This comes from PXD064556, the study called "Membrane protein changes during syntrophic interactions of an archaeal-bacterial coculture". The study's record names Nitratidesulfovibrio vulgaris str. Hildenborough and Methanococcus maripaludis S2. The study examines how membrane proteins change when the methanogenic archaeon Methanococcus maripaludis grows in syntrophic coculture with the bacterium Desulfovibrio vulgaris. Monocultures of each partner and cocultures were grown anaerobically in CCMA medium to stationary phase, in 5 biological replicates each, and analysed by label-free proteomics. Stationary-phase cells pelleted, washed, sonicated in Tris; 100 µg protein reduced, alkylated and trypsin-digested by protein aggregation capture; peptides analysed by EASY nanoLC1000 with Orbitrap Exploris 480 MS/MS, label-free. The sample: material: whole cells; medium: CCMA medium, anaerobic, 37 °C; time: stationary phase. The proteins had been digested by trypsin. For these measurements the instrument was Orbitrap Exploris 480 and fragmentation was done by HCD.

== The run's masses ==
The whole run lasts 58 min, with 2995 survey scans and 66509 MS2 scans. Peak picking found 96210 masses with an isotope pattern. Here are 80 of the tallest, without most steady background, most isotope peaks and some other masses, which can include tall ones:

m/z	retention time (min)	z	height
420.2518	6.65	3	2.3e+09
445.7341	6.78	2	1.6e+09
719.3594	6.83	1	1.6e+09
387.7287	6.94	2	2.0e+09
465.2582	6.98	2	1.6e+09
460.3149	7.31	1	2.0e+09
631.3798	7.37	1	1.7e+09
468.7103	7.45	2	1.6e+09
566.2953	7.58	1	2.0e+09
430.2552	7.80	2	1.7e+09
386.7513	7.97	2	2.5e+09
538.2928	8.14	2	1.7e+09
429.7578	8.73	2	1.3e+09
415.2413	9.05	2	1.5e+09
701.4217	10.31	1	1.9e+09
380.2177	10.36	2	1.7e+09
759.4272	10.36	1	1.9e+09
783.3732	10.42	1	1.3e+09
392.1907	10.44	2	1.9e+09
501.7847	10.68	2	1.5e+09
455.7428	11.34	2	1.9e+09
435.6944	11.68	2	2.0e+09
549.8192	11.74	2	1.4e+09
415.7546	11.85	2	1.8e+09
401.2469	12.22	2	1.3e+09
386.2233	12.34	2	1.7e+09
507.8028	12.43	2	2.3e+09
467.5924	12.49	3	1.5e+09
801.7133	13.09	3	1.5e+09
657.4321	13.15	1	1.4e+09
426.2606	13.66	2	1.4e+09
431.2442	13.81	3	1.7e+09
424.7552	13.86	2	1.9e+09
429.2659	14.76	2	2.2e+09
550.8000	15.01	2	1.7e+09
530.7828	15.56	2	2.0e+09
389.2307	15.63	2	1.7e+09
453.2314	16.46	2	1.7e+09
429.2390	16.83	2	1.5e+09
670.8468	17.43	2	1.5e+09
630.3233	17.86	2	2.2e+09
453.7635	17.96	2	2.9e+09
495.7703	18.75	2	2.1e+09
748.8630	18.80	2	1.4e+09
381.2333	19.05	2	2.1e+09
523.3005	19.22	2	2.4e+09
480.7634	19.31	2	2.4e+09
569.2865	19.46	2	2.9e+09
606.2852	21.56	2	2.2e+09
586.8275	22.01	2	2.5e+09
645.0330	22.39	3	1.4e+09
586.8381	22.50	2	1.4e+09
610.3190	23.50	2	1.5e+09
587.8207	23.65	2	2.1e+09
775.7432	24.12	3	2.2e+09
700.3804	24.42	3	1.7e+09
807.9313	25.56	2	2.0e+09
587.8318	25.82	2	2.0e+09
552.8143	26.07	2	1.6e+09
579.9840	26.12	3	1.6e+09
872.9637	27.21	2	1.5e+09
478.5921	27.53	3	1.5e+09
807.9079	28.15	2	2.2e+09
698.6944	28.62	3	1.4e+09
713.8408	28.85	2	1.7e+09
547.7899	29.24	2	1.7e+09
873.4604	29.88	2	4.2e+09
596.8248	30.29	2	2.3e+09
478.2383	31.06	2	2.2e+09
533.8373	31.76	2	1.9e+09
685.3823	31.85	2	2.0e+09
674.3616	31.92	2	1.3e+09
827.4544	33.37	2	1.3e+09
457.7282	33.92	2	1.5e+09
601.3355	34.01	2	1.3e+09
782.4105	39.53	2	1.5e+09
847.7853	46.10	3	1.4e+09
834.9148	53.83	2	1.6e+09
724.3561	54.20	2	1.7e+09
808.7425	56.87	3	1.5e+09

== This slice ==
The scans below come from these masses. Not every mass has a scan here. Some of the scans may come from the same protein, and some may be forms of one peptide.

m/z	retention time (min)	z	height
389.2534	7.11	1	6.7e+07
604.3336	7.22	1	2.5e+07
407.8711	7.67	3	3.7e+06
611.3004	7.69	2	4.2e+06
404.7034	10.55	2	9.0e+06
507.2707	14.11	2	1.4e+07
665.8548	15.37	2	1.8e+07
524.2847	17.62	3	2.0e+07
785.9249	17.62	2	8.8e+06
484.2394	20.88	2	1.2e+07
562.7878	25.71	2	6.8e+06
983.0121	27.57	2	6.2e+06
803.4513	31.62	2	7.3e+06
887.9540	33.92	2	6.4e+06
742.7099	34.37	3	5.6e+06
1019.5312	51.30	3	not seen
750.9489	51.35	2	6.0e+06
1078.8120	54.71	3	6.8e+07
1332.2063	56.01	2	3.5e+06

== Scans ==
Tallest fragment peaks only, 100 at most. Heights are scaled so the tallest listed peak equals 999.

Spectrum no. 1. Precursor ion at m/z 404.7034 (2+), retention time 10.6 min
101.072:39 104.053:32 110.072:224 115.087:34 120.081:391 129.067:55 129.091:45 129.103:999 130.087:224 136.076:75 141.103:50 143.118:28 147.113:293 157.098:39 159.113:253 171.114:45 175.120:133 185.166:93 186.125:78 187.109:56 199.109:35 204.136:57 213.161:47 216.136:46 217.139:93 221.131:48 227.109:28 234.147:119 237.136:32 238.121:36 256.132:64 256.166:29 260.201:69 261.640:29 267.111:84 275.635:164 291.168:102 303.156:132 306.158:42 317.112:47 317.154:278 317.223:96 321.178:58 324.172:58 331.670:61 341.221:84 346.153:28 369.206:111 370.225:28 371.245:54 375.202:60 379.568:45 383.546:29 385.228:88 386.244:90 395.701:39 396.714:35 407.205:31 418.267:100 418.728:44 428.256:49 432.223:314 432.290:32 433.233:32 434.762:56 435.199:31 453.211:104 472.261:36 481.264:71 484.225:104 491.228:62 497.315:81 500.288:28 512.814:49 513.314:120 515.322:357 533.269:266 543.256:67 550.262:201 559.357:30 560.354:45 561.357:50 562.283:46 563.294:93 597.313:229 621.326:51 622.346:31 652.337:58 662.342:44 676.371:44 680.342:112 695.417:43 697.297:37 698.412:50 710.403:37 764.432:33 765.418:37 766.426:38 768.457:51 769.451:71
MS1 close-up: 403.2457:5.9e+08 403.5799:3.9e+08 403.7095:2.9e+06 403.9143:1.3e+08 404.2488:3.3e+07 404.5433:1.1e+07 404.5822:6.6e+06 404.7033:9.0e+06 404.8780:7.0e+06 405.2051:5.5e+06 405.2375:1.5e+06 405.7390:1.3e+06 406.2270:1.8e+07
Match: GAFTGAER
Chance of being right: 80%
Could also be: none close
Protein: Sigma-54 dependent transcriptional regulator/response regulator (DVU_0946, Q72DI3, Nitratidesulfovibrio vulgaris), if the peptide is right
Explained peaks:
- y1 +R, 175.120
- y3 +AE, 375.202
- y4 +G, 432.223
- y5 +T, 533.269
- y6 +F, 680.342
- b2 +GA, 129.067
- y6-H2O++, 331.670
- a2, 101.072
- precursor-H2O++, 395.701
- F immonium, 120.081
Probably co-isolated: SVHEPM[Oxidation]PTGIK (3+, m/z 404.54): y1 147.113, b2 187.109, y2 260.201, y3 317.223, y4 418.267, b4 453.211, y5 515.322, b5 550.262

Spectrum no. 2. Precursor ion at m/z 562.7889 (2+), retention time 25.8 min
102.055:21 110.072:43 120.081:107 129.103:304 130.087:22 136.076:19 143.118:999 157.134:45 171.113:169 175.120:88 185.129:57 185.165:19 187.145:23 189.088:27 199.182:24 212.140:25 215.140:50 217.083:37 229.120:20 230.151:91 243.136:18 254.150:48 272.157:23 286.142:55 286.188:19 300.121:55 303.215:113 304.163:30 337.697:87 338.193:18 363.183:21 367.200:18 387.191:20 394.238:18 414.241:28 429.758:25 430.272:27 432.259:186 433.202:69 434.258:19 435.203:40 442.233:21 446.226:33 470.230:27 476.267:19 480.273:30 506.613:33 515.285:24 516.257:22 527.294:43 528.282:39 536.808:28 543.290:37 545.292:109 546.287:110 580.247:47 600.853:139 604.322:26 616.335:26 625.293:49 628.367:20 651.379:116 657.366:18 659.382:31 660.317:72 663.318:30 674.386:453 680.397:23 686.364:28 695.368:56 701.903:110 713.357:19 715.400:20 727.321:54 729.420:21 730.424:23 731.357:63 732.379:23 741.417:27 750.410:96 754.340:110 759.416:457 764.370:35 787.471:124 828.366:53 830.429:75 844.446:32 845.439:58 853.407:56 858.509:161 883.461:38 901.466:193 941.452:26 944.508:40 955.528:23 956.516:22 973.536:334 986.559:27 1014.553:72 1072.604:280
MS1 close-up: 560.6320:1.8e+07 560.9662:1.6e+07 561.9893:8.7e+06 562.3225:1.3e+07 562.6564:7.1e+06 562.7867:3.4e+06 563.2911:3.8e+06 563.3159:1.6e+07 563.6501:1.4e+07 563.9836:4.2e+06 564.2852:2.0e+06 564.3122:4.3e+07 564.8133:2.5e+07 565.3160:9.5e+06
Match: ASLVESFSER
Chance of being right: 45%
Could also be: ITGEEYEKR - 10%
Protein: Sigma-54 dependent transcriptional regulator/response regulator (DVU_0946, Q72DI3, Nitratidesulfovibrio vulgaris), if the peptide is right
Explained peaks (top candidate):
- y1 +R, 175.120
- y2 +E, 304.163
- y5 +SFS, 625.293
- y6 +E, 754.340
- y7 +V, 853.407
- b3 +ASL, 272.157
- b3-H2O, 254.150
- E immonium, 102.055
- F immonium, 120.081
Probably co-isolated: GIDTTKVDALLEERK (3+, m/z 563.32): b2 171.113, b3 286.142, y2 303.215, b4 387.191, y3 432.259, b6 616.335, y5 674.386, b7 715.400, y6 787.471, b8 830.429, y7 858.509, b9 901.466, y8 973.536, b10 1014.553, y9 1072.604

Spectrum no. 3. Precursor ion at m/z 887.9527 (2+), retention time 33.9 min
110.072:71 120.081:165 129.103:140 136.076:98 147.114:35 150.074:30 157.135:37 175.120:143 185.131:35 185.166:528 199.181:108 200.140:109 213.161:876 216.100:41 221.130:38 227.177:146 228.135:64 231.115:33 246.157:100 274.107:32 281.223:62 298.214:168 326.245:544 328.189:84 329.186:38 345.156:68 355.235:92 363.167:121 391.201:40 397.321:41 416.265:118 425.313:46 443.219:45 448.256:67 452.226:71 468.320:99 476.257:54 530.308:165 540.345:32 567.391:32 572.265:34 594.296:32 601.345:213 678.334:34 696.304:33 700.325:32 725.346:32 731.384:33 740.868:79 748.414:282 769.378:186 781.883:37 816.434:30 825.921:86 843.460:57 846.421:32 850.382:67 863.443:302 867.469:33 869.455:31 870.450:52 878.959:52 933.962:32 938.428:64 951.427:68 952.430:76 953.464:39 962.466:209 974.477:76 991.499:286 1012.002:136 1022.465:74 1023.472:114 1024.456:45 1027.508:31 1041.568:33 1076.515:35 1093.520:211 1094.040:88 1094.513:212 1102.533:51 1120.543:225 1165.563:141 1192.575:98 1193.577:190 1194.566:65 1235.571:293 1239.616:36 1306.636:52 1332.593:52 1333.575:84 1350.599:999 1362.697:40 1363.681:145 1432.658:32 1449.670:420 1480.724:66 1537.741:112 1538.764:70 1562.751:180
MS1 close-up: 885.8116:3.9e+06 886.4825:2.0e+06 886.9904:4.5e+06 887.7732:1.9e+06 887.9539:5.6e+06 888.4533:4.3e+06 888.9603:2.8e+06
Match: VLLVDDEQDFANGLAR
Chance of being right: 99%
Could also be: none close
Protein: Sigma-54 dependent transcriptional regulator/response regulator (DVU_0946, Q72DI3, Nitratidesulfovibrio vulgaris)
Explained peaks:
- y1 +R, 175.120
- y2 +A, 246.157
- y4 +GL, 416.265
- y5 +N, 530.308
- y6 +A, 601.345
- y7 +F, 748.414
- y8 +D, 863.443
- y9 +Q, 991.499
- y10 +E, 1120.543
- y11 +D, 1235.571
- y12 +D, 1350.599
- y13 +V, 1449.670
- y13++, 725.346
- y14 +L, 1562.751
- y14++, 781.883
- b2 +VL, 213.161
- b3 +L, 326.245
- b4 +V, 425.313
- b5 +D, 540.345
- b9, 1027.508
- y7-NH3, 731.384
- y8-NH3, 846.421
- y9-NH3, 974.477
- y10-H2O, 1102.533
- y12-H2O, 1332.593
- y12-NH3, 1333.575
- a2, 185.166
- a4, 397.321
- precursor-H2O++, 878.959
- int LA-CO, 157.135
- int LA, 185.131
- int LVD, 328.189
- int LVDD, 443.219
- F immonium, 120.081
Probably co-isolated: LIAIGIVAATGDETATEK (2+, m/z 886.99): y1 147.114, b2 227.177, b3 298.214, b5 468.320, y6 678.334, y8 850.382, y9 951.427, y10 1022.465, y12 1192.575

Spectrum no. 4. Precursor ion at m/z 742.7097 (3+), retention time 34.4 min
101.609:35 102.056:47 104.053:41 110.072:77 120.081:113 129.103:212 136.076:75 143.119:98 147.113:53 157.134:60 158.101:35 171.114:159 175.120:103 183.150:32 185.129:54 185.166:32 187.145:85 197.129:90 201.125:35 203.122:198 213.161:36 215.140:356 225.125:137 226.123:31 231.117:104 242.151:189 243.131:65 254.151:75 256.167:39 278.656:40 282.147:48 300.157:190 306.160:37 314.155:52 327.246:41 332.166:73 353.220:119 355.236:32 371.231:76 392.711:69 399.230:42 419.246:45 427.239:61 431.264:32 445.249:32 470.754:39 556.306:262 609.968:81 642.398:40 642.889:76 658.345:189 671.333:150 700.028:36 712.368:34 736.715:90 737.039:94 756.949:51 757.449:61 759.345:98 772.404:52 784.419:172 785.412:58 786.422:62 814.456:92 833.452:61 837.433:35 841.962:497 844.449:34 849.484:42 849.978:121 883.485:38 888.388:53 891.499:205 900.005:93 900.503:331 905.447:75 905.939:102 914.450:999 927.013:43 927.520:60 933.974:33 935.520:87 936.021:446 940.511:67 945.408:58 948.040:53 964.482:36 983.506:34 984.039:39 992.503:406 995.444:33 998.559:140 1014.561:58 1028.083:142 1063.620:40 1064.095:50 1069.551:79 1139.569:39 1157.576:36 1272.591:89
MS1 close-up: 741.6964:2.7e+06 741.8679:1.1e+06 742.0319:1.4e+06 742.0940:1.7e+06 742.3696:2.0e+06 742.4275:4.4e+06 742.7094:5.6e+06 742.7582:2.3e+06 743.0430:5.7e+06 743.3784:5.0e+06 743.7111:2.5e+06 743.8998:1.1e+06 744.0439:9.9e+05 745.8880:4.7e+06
Match: ELGVPQRDFDEGVLDHLMR
Chance of being right: 99%
Could also be: none close
Protein: Sigma-54 dependent transcriptional regulator/response regulator (DVU_0946, Q72DI3, Nitratidesulfovibrio vulgaris)
Explained peaks:
- y1 +R, 175.120
- y2 +M, 306.160
- y3 +L, 419.246
- y4 +H, 556.306
- y4++, 278.656
- y5 +D, 671.333
- y6 +L, 784.419
- y6++, 392.711
- y7 +V, 883.485
- y8 +G, 940.511
- y8++, 470.754
- y9 +E, 1069.551
- y15++, 914.450
- y17++ +GV, 992.503
- b3 +ELG, 300.157
- b4 +V, 399.230
- b10, 1157.576
- y15-H2O++, 905.447
- y15-NH3++, 905.939
- b2-H2O, 225.125
- b3-H2O, 282.147
- a1, 102.056
- a2, 215.140
- a4, 371.231
- precursor-NH3+++, 737.039
- int GVP, 254.151
- int PQRDFD, 759.345
- M immonium, 104.053
- H immonium, 110.072
- F immonium, 120.081

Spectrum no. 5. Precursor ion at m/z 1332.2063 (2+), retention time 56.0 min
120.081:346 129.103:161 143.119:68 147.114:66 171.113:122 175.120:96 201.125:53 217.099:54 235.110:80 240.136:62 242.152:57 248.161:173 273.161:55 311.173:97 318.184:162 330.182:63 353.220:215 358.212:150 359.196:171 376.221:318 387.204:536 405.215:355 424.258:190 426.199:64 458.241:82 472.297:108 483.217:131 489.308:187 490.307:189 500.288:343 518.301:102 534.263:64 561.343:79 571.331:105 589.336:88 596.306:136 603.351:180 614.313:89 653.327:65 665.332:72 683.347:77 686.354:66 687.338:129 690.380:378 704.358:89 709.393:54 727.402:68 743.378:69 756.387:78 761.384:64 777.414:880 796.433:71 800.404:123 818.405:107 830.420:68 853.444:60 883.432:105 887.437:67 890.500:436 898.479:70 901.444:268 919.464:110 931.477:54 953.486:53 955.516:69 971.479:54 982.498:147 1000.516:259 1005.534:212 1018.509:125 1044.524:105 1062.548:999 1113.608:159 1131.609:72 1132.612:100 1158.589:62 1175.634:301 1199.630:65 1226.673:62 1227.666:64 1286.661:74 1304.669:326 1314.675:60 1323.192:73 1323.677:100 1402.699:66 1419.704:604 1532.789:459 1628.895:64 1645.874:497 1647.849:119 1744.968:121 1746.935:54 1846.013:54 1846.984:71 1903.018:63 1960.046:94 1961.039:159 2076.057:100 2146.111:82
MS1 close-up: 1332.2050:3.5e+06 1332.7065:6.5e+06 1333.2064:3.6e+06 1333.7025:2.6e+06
Match: GLFSIADGGTVLLDEIGDISSNIQTK
Chance of being right: 99%
Could also be: none close
Protein: Sigma-54 dependent transcriptional regulator/response regulator (DVU_0946, Q72DI3, Nitratidesulfovibrio vulgaris)
Explained peaks:
- y1 +K, 147.114
- y2 +T, 248.161
- y3 +Q, 376.221
- y4 +I, 489.308
- y5 +N, 603.351
- y6 +S, 690.380
- y7 +S, 777.414
- y8 +I, 890.500
- y9 +D, 1005.534
- y10 +G, 1062.548
- y11 +I, 1175.634
- y12 +E, 1304.669
- y13 +D, 1419.704
- y14 +L, 1532.789
- y15 +L, 1645.874
- y16 +V, 1744.968
- y17 +T, 1846.013
- y18 +G, 1903.018
- y19 +G, 1960.046
- y21 +AD, 2146.111
- b2 +GL, 171.113
- b3 +F, 318.184
- b4 +S, 405.215
- b5 +I, 518.301
- b6 +A, 589.336
- b7 +D, 704.358
- b8 +G, 761.384
- b9 +G, 818.405
- b10 +T, 919.464
- b11 +V, 1018.509
- b12 +L, 1131.609
- y1-H2O, 129.103
- y3-H2O, 358.212
- y3-NH3, 359.196
- y10-H2O, 1044.524
- y11-NH3, 1158.589
- y12-H2O, 1286.661
- y13-NH3, 1402.699
- b4-H2O, 387.204
- b5-H2O, 500.288
- b6-H2O, 571.331
- b7-H2O, 686.354
- b8-H2O, 743.378
- b9-H2O, 800.404
- b10-H2O, 901.444
- b11-H2O, 1000.516
- b12-H2O, 1113.608
- b13-H2O, 1226.673
- a2, 143.119
- a5, 490.307
- a6, 561.343
- precursor-H2O++, 1323.192
- precursor-NH3++, 1323.677
- int SI, 201.125
- int FS-H2O, 217.099
- int FS, 235.110
- int IQ, 242.152
- F immonium, 120.081
- b12 isotope, 1132.612
- b13-H2O isotope, 1227.666
- y19 isotope, 1961.039

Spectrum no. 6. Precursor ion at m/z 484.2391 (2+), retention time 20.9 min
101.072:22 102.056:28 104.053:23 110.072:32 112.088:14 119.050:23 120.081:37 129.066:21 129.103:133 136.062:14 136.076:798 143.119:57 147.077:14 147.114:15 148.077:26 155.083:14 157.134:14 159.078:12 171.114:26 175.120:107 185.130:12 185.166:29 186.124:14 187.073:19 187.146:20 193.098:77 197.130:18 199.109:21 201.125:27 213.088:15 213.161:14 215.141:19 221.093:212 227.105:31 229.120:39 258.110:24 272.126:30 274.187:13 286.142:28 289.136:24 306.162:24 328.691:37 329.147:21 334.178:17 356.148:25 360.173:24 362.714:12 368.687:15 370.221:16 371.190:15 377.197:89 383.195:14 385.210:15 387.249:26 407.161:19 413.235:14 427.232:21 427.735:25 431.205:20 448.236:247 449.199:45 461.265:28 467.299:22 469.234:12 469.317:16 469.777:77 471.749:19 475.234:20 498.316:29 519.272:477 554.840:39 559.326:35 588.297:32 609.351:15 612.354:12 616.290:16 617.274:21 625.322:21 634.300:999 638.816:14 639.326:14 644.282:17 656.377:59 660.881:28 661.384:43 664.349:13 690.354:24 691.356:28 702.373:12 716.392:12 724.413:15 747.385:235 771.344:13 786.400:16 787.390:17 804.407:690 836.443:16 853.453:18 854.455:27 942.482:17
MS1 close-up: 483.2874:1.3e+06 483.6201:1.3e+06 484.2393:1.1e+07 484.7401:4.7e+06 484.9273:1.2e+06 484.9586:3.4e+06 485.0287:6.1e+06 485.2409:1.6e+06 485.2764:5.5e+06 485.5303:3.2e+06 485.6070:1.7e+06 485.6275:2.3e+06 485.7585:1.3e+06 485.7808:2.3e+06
Match: YGIDAAAMR
Chance of being right: 99%
Could also be: none close
Protein: Sigma-54 dependent transcriptional regulator/response regulator (DVU_0946, Q72DI3, Nitratidesulfovibrio vulgaris)
Explained peaks:
- y1 +R, 175.120
- y2 +M, 306.162
- y3 +A, 377.197
- y4 +A, 448.236
- y5 +A, 519.272
- y6 +D, 634.300
- y7 +I, 747.385
- y8 +G, 804.407
- b2 +YG, 221.093
- b3 +I, 334.178
- y2-NH3, 289.136
- y3-NH3, 360.173
- y4-NH3, 431.205
- y6-H2O, 616.290
- y6-NH3, 617.274
- y8-H2O, 786.400
- a2, 193.098
- precursor-H2O++, 475.234
- int GI-CO, 143.119
- int DA-CO, 159.078
- int GI, 171.114
- int DA, 187.073
- int ID-CO, 201.125
- int ID, 229.120
- int DAA, 258.110
- int GID, 286.142
- int DAAA, 329.147
- M immonium, 104.053
- R-NH3 immonium, 112.088
- Y immonium, 136.076
Probably co-isolated: RVNKPEEIVAVGDAVNVK (4+, m/z 485.03): y1 147.114, b3 370.221, b4 498.316, b6 724.413, b7 853.453

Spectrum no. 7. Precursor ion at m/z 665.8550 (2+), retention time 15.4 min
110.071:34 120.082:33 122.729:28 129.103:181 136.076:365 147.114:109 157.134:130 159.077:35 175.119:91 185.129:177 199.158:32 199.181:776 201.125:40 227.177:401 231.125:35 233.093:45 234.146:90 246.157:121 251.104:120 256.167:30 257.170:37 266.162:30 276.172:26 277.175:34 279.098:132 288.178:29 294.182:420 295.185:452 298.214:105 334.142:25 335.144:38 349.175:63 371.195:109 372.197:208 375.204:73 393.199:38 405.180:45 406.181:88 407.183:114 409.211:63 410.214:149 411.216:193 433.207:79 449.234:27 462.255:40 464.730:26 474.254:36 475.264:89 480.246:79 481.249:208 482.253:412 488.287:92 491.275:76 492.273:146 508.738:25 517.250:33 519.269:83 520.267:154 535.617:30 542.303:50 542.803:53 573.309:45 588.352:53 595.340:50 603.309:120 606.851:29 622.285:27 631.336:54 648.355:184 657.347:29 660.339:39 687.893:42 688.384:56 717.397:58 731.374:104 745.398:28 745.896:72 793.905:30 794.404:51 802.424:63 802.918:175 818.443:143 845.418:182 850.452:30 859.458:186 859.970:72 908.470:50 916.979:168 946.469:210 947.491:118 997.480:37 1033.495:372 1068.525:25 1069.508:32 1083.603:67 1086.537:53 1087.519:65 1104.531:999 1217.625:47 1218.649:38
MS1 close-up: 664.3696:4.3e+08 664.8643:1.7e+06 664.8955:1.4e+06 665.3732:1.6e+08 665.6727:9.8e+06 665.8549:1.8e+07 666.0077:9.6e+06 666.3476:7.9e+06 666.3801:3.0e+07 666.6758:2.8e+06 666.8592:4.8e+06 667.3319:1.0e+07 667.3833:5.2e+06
Match: IIASTNQDLEAR
Chance of being right: 99%
Could also be: none close
Protein: Sigma-54 dependent transcriptional regulator/response regulator (DVU_0946, Q72DI3, Nitratidesulfovibrio vulgaris)
Explained peaks:
- y1 +R, 175.119
- y2 +A, 246.157
- y3 +E, 375.204
- y4 +L, 488.287
- y5 +D, 603.309
- y6 +Q, 731.374
- y7 +N, 845.418
- y8 +T, 946.469
- y9 +S, 1033.495
- y9++, 517.250
- y10 +A, 1104.531
- y11 +I, 1217.625
- b2 +II, 227.177
- b3 +A, 298.214
- y8-H2O++, 464.730
- y9-NH3++, 508.738
- y10-H2O, 1086.537
- y10-NH3, 1087.519
- b10-NH3, 1068.525
- a2, 199.181
- precursor-NH3++, 657.347

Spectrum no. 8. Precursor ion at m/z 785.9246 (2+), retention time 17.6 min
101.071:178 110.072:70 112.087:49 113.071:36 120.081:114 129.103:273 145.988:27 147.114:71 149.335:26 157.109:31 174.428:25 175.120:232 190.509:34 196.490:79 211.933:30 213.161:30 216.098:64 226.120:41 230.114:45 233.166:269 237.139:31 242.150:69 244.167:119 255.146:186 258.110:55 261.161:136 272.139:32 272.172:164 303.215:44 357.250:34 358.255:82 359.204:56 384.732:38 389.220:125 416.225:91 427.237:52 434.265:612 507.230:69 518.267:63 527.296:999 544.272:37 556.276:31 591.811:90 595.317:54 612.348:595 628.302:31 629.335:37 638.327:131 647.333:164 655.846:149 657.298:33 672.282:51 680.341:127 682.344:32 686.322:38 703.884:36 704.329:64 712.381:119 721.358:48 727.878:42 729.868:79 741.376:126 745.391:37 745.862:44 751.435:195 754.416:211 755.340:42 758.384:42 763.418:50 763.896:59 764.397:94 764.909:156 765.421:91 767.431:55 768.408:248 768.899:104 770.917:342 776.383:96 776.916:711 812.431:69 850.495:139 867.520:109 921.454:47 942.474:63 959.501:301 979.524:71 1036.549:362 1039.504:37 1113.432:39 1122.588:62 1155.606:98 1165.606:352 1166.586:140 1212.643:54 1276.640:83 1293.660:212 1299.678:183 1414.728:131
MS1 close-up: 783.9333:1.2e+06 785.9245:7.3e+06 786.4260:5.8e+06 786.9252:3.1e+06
Match: FLQEGEVRPVGSPR
Chance of being right: 99%
Could also be: none close
Protein: Sigma-54 dependent transcriptional regulator/response regulator (DVU_0946, Q72DI3, Nitratidesulfovibrio vulgaris)
Explained peaks:
- y1 +R, 175.120
- y2 +P, 272.172
- y3 +S, 359.204
- y4 +G, 416.225
- y6 +PV, 612.348
- y7++ +R, 384.732
- y8 +V, 867.520
- y8++, 434.265
- y10++ +GE, 527.296
- y11++ +E, 591.811
- y12++ +Q, 655.846
- y13++ +L, 712.381
- b2 +FL, 261.161
- b3 +Q, 389.220
- b4 +E, 518.267
- b6 +GE, 704.329
- b8 +VR, 959.501
- b10 +PV, 1155.606
- b11 +G, 1212.643
- b12 +S, 1299.678
- y1-H2O, 157.109
- y2-NH3, 255.146
- y6-NH3, 595.317
- y7-NH3, 751.435
- y8-NH3, 850.495
- y9-NH3, 979.524
- y10-NH3, 1036.549
- y11-NH3, 1165.606
- y12-NH3, 1293.660
- y12-NH3++, 647.333
- y13-NH3++, 703.884
- b6-H2O, 686.322
- b8-NH3, 942.474
- a2, 233.166
- precursor-H2O++, 776.916
- int QE-CO, 230.114
- int LQ, 242.150
- int QE, 258.110
- Q immonium, 101.071
- R-NH3 immonium, 112.087
- F immonium, 120.081

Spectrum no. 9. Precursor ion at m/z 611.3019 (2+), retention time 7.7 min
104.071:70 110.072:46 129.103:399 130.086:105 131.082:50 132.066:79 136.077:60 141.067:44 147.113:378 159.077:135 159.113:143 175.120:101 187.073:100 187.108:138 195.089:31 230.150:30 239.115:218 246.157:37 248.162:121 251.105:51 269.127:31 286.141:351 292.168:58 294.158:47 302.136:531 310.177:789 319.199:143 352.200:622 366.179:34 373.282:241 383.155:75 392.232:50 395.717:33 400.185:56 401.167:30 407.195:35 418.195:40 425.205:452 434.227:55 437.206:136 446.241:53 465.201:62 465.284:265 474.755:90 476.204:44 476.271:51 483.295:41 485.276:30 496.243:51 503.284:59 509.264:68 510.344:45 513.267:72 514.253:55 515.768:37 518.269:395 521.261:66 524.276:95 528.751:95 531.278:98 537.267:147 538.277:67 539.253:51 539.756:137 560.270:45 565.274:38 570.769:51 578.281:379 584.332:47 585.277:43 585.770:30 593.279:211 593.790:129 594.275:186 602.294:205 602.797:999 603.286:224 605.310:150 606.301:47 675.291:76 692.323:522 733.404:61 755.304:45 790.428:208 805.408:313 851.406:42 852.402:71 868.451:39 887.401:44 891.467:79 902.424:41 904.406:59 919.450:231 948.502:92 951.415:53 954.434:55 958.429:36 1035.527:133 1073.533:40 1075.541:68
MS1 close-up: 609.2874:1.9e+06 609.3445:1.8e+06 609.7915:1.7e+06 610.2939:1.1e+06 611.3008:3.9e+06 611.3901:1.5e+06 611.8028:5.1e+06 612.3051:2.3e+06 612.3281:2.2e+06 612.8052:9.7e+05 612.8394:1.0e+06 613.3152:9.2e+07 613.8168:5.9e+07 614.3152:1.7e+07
Match: GESGTGKEMVAR
Chance of being right: 99%
Could also be: none close
Protein: Sigma-54 dependent transcriptional regulator/response regulator (DVU_0946, Q72DI3, Nitratidesulfovibrio vulgaris)
Explained peaks:
- y1 +R, 175.120
- y2 +A, 246.157
- y4 +MV, 476.271
- y5 +E, 605.310
- y6 +K, 733.404
- y7 +G, 790.428
- y7++, 395.717
- y8 +T, 891.467
- y8++, 446.241
- y9 +G, 948.502
- y9++, 474.755
- y10 +S, 1035.527
- y10++, 518.269
- b2 +GE, 187.073
- y10-H2O++, 509.264
- b10-H2O, 958.429
- a2, 159.077
- precursor-H2O++, 602.294

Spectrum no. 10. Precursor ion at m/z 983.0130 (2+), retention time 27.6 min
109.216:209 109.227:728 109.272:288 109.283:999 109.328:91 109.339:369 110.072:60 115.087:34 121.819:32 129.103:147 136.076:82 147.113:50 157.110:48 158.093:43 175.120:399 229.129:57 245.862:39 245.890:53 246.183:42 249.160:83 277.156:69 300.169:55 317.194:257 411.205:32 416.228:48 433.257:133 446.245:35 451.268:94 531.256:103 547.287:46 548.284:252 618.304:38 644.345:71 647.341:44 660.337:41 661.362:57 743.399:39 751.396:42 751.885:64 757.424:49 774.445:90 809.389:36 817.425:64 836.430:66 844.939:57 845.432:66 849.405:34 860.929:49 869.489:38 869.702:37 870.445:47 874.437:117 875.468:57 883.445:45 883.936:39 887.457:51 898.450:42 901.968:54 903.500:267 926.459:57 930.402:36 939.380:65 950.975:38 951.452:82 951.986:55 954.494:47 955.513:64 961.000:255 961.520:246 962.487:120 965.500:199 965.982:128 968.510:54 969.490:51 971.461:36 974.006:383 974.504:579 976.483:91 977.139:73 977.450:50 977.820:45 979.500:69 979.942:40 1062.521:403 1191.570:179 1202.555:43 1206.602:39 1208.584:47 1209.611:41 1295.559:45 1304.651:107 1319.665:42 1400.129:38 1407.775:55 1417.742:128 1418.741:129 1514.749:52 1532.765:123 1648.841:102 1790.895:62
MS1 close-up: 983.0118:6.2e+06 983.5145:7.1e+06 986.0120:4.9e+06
Match: YLRDLLESTGGNVTEAAR
Chance of being right: 99%
Could also be: none close
Protein: Sigma-54 dependent transcriptional regulator/response regulator (DVU_0946, Q72DI3, Nitratidesulfovibrio vulgaris)
Explained peaks:
- y1 +R, 175.120
- y3 +AA, 317.194
- y4 +E, 446.245
- y5 +T, 547.287
- y8 +GNV, 817.425
- y9 +G, 874.437
- y11 +ST, 1062.521
- y12 +E, 1191.570
- y13 +L, 1304.651
- y14 +L, 1417.742
- y15 +D, 1532.765
- y16++ +R, 844.939
- b2 +YL, 277.156
- b3 +R, 433.257
- b4 +D, 548.284
- b5 +L, 661.362
- b6 +L, 774.445
- b7 +E, 903.500
- b12, 1319.665
- b12++, 660.337
- b13 +V, 1418.741
- b15 +TE, 1648.841
- b17 +AA, 1790.895
- y1-H2O, 157.110
- y1-NH3, 158.093
- y2-NH3, 229.129
- y3-NH3, 300.169
- y15-H2O, 1514.749
- y16-NH3++, 836.430
- b3-NH3, 416.228
- b4-NH3, 531.256
- b5-NH3, 644.345
- b6-NH3, 757.424
- b14-H2O++, 751.396
- b14-NH3++, 751.885
- b17-NH3++, 887.457
- a2, 249.160
- precursor-H2O++, 974.006
- precursor-NH3++, 974.504
- Y immonium, 136.076

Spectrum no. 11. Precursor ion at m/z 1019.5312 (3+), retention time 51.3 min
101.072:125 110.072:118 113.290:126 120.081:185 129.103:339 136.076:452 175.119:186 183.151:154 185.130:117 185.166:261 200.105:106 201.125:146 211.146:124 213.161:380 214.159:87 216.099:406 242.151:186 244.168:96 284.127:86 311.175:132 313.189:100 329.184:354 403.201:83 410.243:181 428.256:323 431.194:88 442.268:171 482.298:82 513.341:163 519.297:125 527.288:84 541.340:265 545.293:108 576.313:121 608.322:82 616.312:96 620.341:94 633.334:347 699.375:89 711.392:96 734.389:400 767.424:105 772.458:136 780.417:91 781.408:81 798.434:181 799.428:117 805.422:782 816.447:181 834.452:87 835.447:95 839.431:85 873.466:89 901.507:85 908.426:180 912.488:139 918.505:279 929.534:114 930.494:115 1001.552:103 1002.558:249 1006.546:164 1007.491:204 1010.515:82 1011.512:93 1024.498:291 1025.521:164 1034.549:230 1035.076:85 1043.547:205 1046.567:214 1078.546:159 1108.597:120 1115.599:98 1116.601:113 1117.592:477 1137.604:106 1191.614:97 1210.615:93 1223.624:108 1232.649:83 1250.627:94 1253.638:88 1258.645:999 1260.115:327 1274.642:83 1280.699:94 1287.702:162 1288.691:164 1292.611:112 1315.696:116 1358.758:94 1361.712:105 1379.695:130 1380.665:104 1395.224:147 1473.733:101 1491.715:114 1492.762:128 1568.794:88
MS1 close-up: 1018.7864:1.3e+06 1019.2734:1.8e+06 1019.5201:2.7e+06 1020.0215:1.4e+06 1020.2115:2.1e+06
Match: no reliable match

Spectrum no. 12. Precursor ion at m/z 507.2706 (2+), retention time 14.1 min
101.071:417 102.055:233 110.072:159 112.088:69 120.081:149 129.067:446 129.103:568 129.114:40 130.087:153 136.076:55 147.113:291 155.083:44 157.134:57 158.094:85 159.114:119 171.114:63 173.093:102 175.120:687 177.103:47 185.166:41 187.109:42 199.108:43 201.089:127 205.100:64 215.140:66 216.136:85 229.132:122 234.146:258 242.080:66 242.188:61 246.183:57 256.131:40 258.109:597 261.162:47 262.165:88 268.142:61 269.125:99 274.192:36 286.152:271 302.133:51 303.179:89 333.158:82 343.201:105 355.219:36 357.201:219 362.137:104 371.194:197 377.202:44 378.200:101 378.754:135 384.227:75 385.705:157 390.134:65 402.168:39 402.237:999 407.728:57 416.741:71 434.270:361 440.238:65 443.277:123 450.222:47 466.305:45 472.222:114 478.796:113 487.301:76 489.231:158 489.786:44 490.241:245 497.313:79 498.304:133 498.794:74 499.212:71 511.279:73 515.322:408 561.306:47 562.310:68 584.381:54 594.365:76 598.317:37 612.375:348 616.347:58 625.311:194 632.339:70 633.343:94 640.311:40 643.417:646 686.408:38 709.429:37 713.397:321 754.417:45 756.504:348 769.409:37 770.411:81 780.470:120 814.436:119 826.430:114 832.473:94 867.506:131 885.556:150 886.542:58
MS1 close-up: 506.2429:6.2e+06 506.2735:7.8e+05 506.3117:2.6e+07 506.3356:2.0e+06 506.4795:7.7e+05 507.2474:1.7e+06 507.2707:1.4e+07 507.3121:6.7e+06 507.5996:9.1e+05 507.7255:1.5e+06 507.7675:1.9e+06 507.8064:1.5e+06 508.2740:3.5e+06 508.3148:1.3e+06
Match: no peptide assigned

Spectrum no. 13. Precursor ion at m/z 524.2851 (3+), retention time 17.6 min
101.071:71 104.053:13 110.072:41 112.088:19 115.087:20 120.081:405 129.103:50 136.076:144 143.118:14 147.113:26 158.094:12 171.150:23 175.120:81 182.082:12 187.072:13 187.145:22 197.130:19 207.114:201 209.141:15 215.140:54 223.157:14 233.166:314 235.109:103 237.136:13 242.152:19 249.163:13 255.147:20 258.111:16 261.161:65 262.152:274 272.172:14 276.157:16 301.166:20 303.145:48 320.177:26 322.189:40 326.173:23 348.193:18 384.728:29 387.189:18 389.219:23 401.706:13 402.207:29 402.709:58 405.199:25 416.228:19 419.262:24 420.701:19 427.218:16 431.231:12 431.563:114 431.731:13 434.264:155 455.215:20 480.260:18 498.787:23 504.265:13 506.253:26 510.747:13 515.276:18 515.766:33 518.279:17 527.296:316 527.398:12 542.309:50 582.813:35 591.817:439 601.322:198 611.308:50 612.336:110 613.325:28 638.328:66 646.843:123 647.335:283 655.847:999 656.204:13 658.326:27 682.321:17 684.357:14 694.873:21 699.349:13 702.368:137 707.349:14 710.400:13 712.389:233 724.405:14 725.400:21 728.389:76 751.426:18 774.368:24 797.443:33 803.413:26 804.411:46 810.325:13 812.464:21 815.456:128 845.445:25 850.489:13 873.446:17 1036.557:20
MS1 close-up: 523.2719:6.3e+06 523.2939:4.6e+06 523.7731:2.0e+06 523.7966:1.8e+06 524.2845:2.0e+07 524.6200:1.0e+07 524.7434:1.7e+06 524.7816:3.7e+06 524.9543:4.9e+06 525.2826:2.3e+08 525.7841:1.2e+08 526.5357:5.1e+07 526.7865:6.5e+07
Same neutral mass as scan 8, in a different charge state and at about the same time. Shared peaks include that scan's y2, y4, y7++, y8++, y10++, y11++, y12++ and y13++.
Match: FLQEGEVRPVGSPR
Chance of being right: 99%
Could also be: none close
Protein: Sigma-54 dependent transcriptional regulator/response regulator (DVU_0946, Q72DI3, Nitratidesulfovibrio vulgaris)
Explained peaks:
- y1 +R, 175.120
- y2 +P, 272.172
- y4 +GS, 416.228
- y7++ +RPV, 384.728
- y8++ +V, 434.264
- y9++ +E, 498.787
- y10++ +G, 527.296
- y11++ +E, 591.817
- y12++ +Q, 655.847
- y13++ +L, 712.389
- b2 +FL, 261.161
- b3 +Q, 389.219
- y1-NH3, 158.094
- y2-NH3, 255.147
- y7-NH3, 751.426
- y8-NH3, 850.489
- y10-NH3, 1036.557
- y11-H2O++, 582.813
- y12-H2O++, 646.843
- y12-NH3++, 647.335
- a2, 233.166
- precursor-H2O+++, 518.279
- int EG, 187.072
- int PV, 197.130
- int LQ, 242.152
- int QE, 258.111
- Q immonium, 101.071
- R-NH3 immonium, 112.088
- F immonium, 120.081
Probably co-isolated: AYLTPVEEK (2+, m/z 525.28): y1 147.113, b2 235.109, y2 276.157, b3 348.193, y3 405.199, y4 504.265, y5 601.322, y6 702.368, y7 815.456

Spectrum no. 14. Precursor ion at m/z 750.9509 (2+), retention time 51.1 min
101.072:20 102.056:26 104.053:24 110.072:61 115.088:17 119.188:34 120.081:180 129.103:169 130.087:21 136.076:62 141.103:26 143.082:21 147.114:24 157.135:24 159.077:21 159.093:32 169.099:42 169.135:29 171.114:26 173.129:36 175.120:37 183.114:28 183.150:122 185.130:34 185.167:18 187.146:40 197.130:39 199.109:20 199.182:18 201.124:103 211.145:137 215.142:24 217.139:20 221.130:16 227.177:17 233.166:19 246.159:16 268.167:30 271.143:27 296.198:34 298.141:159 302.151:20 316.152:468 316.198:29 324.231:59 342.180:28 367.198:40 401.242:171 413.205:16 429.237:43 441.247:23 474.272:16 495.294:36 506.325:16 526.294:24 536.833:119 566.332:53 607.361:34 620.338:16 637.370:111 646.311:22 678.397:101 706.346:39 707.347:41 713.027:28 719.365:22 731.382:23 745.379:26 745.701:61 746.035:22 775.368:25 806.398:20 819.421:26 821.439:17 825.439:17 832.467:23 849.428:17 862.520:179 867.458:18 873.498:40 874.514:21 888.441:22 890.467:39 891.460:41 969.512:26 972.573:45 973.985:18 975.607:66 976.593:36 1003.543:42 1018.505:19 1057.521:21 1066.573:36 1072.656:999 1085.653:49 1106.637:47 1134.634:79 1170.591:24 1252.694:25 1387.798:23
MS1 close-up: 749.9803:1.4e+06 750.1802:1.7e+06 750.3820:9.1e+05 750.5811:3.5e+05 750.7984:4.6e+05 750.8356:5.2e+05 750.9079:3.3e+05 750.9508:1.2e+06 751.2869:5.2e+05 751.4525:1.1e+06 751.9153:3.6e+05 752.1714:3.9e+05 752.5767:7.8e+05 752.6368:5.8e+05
Match: LSDIPLLAATFLAR
Chance of being right: 99%
Could also be: none close
Protein: Sigma-54 dependent transcriptional regulator/response regulator (DVU_0946, Q72DI3, Nitratidesulfovibrio vulgaris)
Explained peaks:
- y1 +R, 175.120
- y2 +A, 246.159
- y5 +TFL, 607.361
- y6 +A, 678.397
- y8 +LA, 862.520
- y9 +L, 975.607
- y10 +P, 1072.656
- y10++, 536.833
- y13 +SDI, 1387.798
- b2 +LS, 201.124
- b3 +D, 316.152
- b4 +I, 429.237
- b5 +P, 526.294
- b2-H2O, 183.114
- b3-H2O, 298.141
- a2, 173.129
- a4, 401.242
- int AA-CO, 115.088
- int AA, 143.082
- int LA-CO, 157.135
- int IP-CO, 183.150
- int LA, 185.130
- int LL-CO, 199.182
- int IP, 211.145
- int LL, 227.177
- int IPL, 324.231
- int SDIP, 413.205
- F immonium, 120.081

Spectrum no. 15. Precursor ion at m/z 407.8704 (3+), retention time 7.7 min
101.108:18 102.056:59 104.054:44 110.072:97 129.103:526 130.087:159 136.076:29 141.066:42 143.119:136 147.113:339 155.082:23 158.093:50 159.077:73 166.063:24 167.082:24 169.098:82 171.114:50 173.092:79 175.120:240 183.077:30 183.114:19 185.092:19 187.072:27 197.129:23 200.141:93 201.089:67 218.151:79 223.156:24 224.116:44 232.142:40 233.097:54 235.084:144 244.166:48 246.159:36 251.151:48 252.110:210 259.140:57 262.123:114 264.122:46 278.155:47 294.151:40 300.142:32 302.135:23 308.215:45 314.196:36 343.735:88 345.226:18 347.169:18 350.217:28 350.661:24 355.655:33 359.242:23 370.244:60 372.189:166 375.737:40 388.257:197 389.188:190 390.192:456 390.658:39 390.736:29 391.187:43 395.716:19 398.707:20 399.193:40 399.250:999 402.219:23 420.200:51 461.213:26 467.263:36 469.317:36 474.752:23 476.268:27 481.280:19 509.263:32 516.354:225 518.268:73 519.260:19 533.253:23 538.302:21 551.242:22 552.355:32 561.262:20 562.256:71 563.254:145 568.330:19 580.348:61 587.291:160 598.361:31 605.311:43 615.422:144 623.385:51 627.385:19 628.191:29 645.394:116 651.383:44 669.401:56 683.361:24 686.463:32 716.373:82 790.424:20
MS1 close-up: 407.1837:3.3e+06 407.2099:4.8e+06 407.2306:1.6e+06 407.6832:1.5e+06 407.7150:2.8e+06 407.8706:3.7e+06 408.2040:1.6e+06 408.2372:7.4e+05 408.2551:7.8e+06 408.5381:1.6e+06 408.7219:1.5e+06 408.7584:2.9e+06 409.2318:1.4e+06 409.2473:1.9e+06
The same neutral mass as scan 9, in a different charge state and at about the same time. Recurring here: scan 9's y1, y2, y4, y5, y7, y7++, y9++ and y10++.
Match: GESGTGKEMVAR
Chance of being right: 90%
Could also be: none close
Protein: Sigma-54 dependent transcriptional regulator/response regulator (DVU_0946, Q72DI3, Nitratidesulfovibrio vulgaris)
Explained peaks:
- y1 +R, 175.120
- y2 +A, 246.159
- y3 +V, 345.226
- y4 +M, 476.268
- y5 +E, 605.311
- y7 +GK, 790.424
- y7++, 395.716
- y9++ +GT, 474.752
- y10++ +S, 518.268
- b2 +GE, 187.072
- y1-NH3, 158.093
- y5-H2O++, 294.151
- y6-NH3, 716.373
- y10-H2O++, 509.263
- b7-H2O++, 300.142
- a2, 159.077
- K immonium, 101.108
- E immonium, 102.056
- M immonium, 104.054
Probably co-isolated: EAVKGLAK (2+, m/z 408.26): y1 147.113, b2 201.089, y2 218.151, y4 388.257, y5 516.354, b6 598.361, y6 615.422, b7 669.401, y7 686.463

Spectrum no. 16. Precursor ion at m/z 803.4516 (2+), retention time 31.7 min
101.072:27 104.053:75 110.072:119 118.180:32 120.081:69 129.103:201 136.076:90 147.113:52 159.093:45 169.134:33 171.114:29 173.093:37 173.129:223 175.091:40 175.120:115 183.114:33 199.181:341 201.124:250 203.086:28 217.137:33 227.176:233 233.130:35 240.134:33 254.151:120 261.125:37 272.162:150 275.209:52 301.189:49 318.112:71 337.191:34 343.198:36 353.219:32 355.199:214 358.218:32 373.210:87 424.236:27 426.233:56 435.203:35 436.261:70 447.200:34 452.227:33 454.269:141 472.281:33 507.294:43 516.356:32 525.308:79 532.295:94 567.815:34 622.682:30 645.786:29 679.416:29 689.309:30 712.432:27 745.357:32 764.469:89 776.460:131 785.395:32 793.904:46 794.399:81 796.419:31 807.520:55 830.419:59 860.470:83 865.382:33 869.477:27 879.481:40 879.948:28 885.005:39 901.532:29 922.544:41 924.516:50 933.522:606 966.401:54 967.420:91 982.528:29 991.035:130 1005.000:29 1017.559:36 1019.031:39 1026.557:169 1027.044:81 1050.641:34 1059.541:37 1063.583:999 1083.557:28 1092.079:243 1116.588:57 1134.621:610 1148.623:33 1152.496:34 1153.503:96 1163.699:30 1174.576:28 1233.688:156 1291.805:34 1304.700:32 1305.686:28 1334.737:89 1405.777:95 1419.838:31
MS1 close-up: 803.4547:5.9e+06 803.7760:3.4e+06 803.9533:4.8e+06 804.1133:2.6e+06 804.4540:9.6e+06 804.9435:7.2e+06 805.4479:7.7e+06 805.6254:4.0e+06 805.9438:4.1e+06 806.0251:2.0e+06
Match: TVATVAPSDYTVLIR
Chance of being right: 99%
Could also be: none close
Protein: Sigma-54 dependent transcriptional regulator/response regulator (DVU_0946, Q72DI3, Nitratidesulfovibrio vulgaris)
Explained peaks:
- y1 +R, 175.120
- y6, 764.469
- y9 +PSD, 1063.583
- y9++, 532.295
- y10 +A, 1134.621
- y10++, 567.815
- y11 +V, 1233.688
- y12 +T, 1334.737
- y13 +A, 1405.777
- b2 +TV, 201.124
- b3 +A, 272.162
- b4 +T, 373.210
- b5 +V, 472.281
- b2-H2O, 183.114
- b3-H2O, 254.151
- b4-H2O, 355.199
- b5-H2O, 454.269
- b6-H2O, 525.308
- a2, 173.129
- int VA, 171.114
- int AT, 173.093
- int ATVA, 343.198
- Y immonium, 136.076
Probably co-isolated: LLMADPYWQQLKDKYLQKK (3+, m/z 803.78): y1 147.113, b2 227.176, y2 275.209, b3 358.218, y4 516.356, y5 679.416, y7 922.544, y8 1050.641, y11 1419.838

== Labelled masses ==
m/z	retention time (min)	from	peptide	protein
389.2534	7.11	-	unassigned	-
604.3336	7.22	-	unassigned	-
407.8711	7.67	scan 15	GESGTGKEMVAR	Sigma-54 dependent transcriptional regulator/response regulator (Q72DI3)
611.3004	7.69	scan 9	GESGTGKEMVAR	Sigma-54 dependent transcriptional regulator/response regulator (Q72DI3)
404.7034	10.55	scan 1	GAFTGAER (uncertain)	Sigma-54 dependent transcriptional regulator/response regulator (Q72DI3), if the peptide is right
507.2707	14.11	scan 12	unassigned	-
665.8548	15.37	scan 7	IIASTNQDLEAR	Sigma-54 dependent transcriptional regulator/response regulator (Q72DI3)
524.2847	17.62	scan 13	FLQEGEVRPVGSPR	Sigma-54 dependent transcriptional regulator/response regulator (Q72DI3)
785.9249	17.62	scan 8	FLQEGEVRPVGSPR	Sigma-54 dependent transcriptional regulator/response regulator (Q72DI3)
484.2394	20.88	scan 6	YGIDAAAMR	Sigma-54 dependent transcriptional regulator/response regulator (Q72DI3)
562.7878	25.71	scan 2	ASLVESFSER (only a guess)	Sigma-54 dependent transcriptional regulator/response regulator (Q72DI3), if the peptide is right
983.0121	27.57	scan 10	YLRDLLESTGGNVTEAAR	Sigma-54 dependent transcriptional regulator/response regulator (Q72DI3)
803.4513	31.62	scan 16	TVATVAPSDYTVLIR	Sigma-54 dependent transcriptional regulator/response regulator (Q72DI3)
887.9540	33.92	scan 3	VLLVDDEQDFANGLAR	Sigma-54 dependent transcriptional regulator/response regulator (Q72DI3)
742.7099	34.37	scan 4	ELGVPQRDFDEGVLDHLMR	Sigma-54 dependent transcriptional regulator/response regulator (Q72DI3)
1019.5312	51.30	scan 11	unassigned	-
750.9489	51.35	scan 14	LSDIPLLAATFLAR	Sigma-54 dependent transcriptional regulator/response regulator (Q72DI3)
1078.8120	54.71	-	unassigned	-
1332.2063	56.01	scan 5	GLFSIADGGTVLLDEIGDISSNIQTK	Sigma-54 dependent transcriptional regulator/response regulator (Q72DI3)

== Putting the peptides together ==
- Scans 3, 4, 5, 6, 7, 8, 9, 10, 13, 14, 15 and 16: 10 peptides of Sigma-54 dependent transcriptional regulator/response regulator (DVU_0946, Q72DI3, Nitratidesulfovibrio vulgaris). These scans cover residues 7-22, 160-186, 233-258, 262-275, 283-294, 322-335, 339-357, 431-448 and 464-472 of its 476 residues. Scans 1 and 2 may belong here too.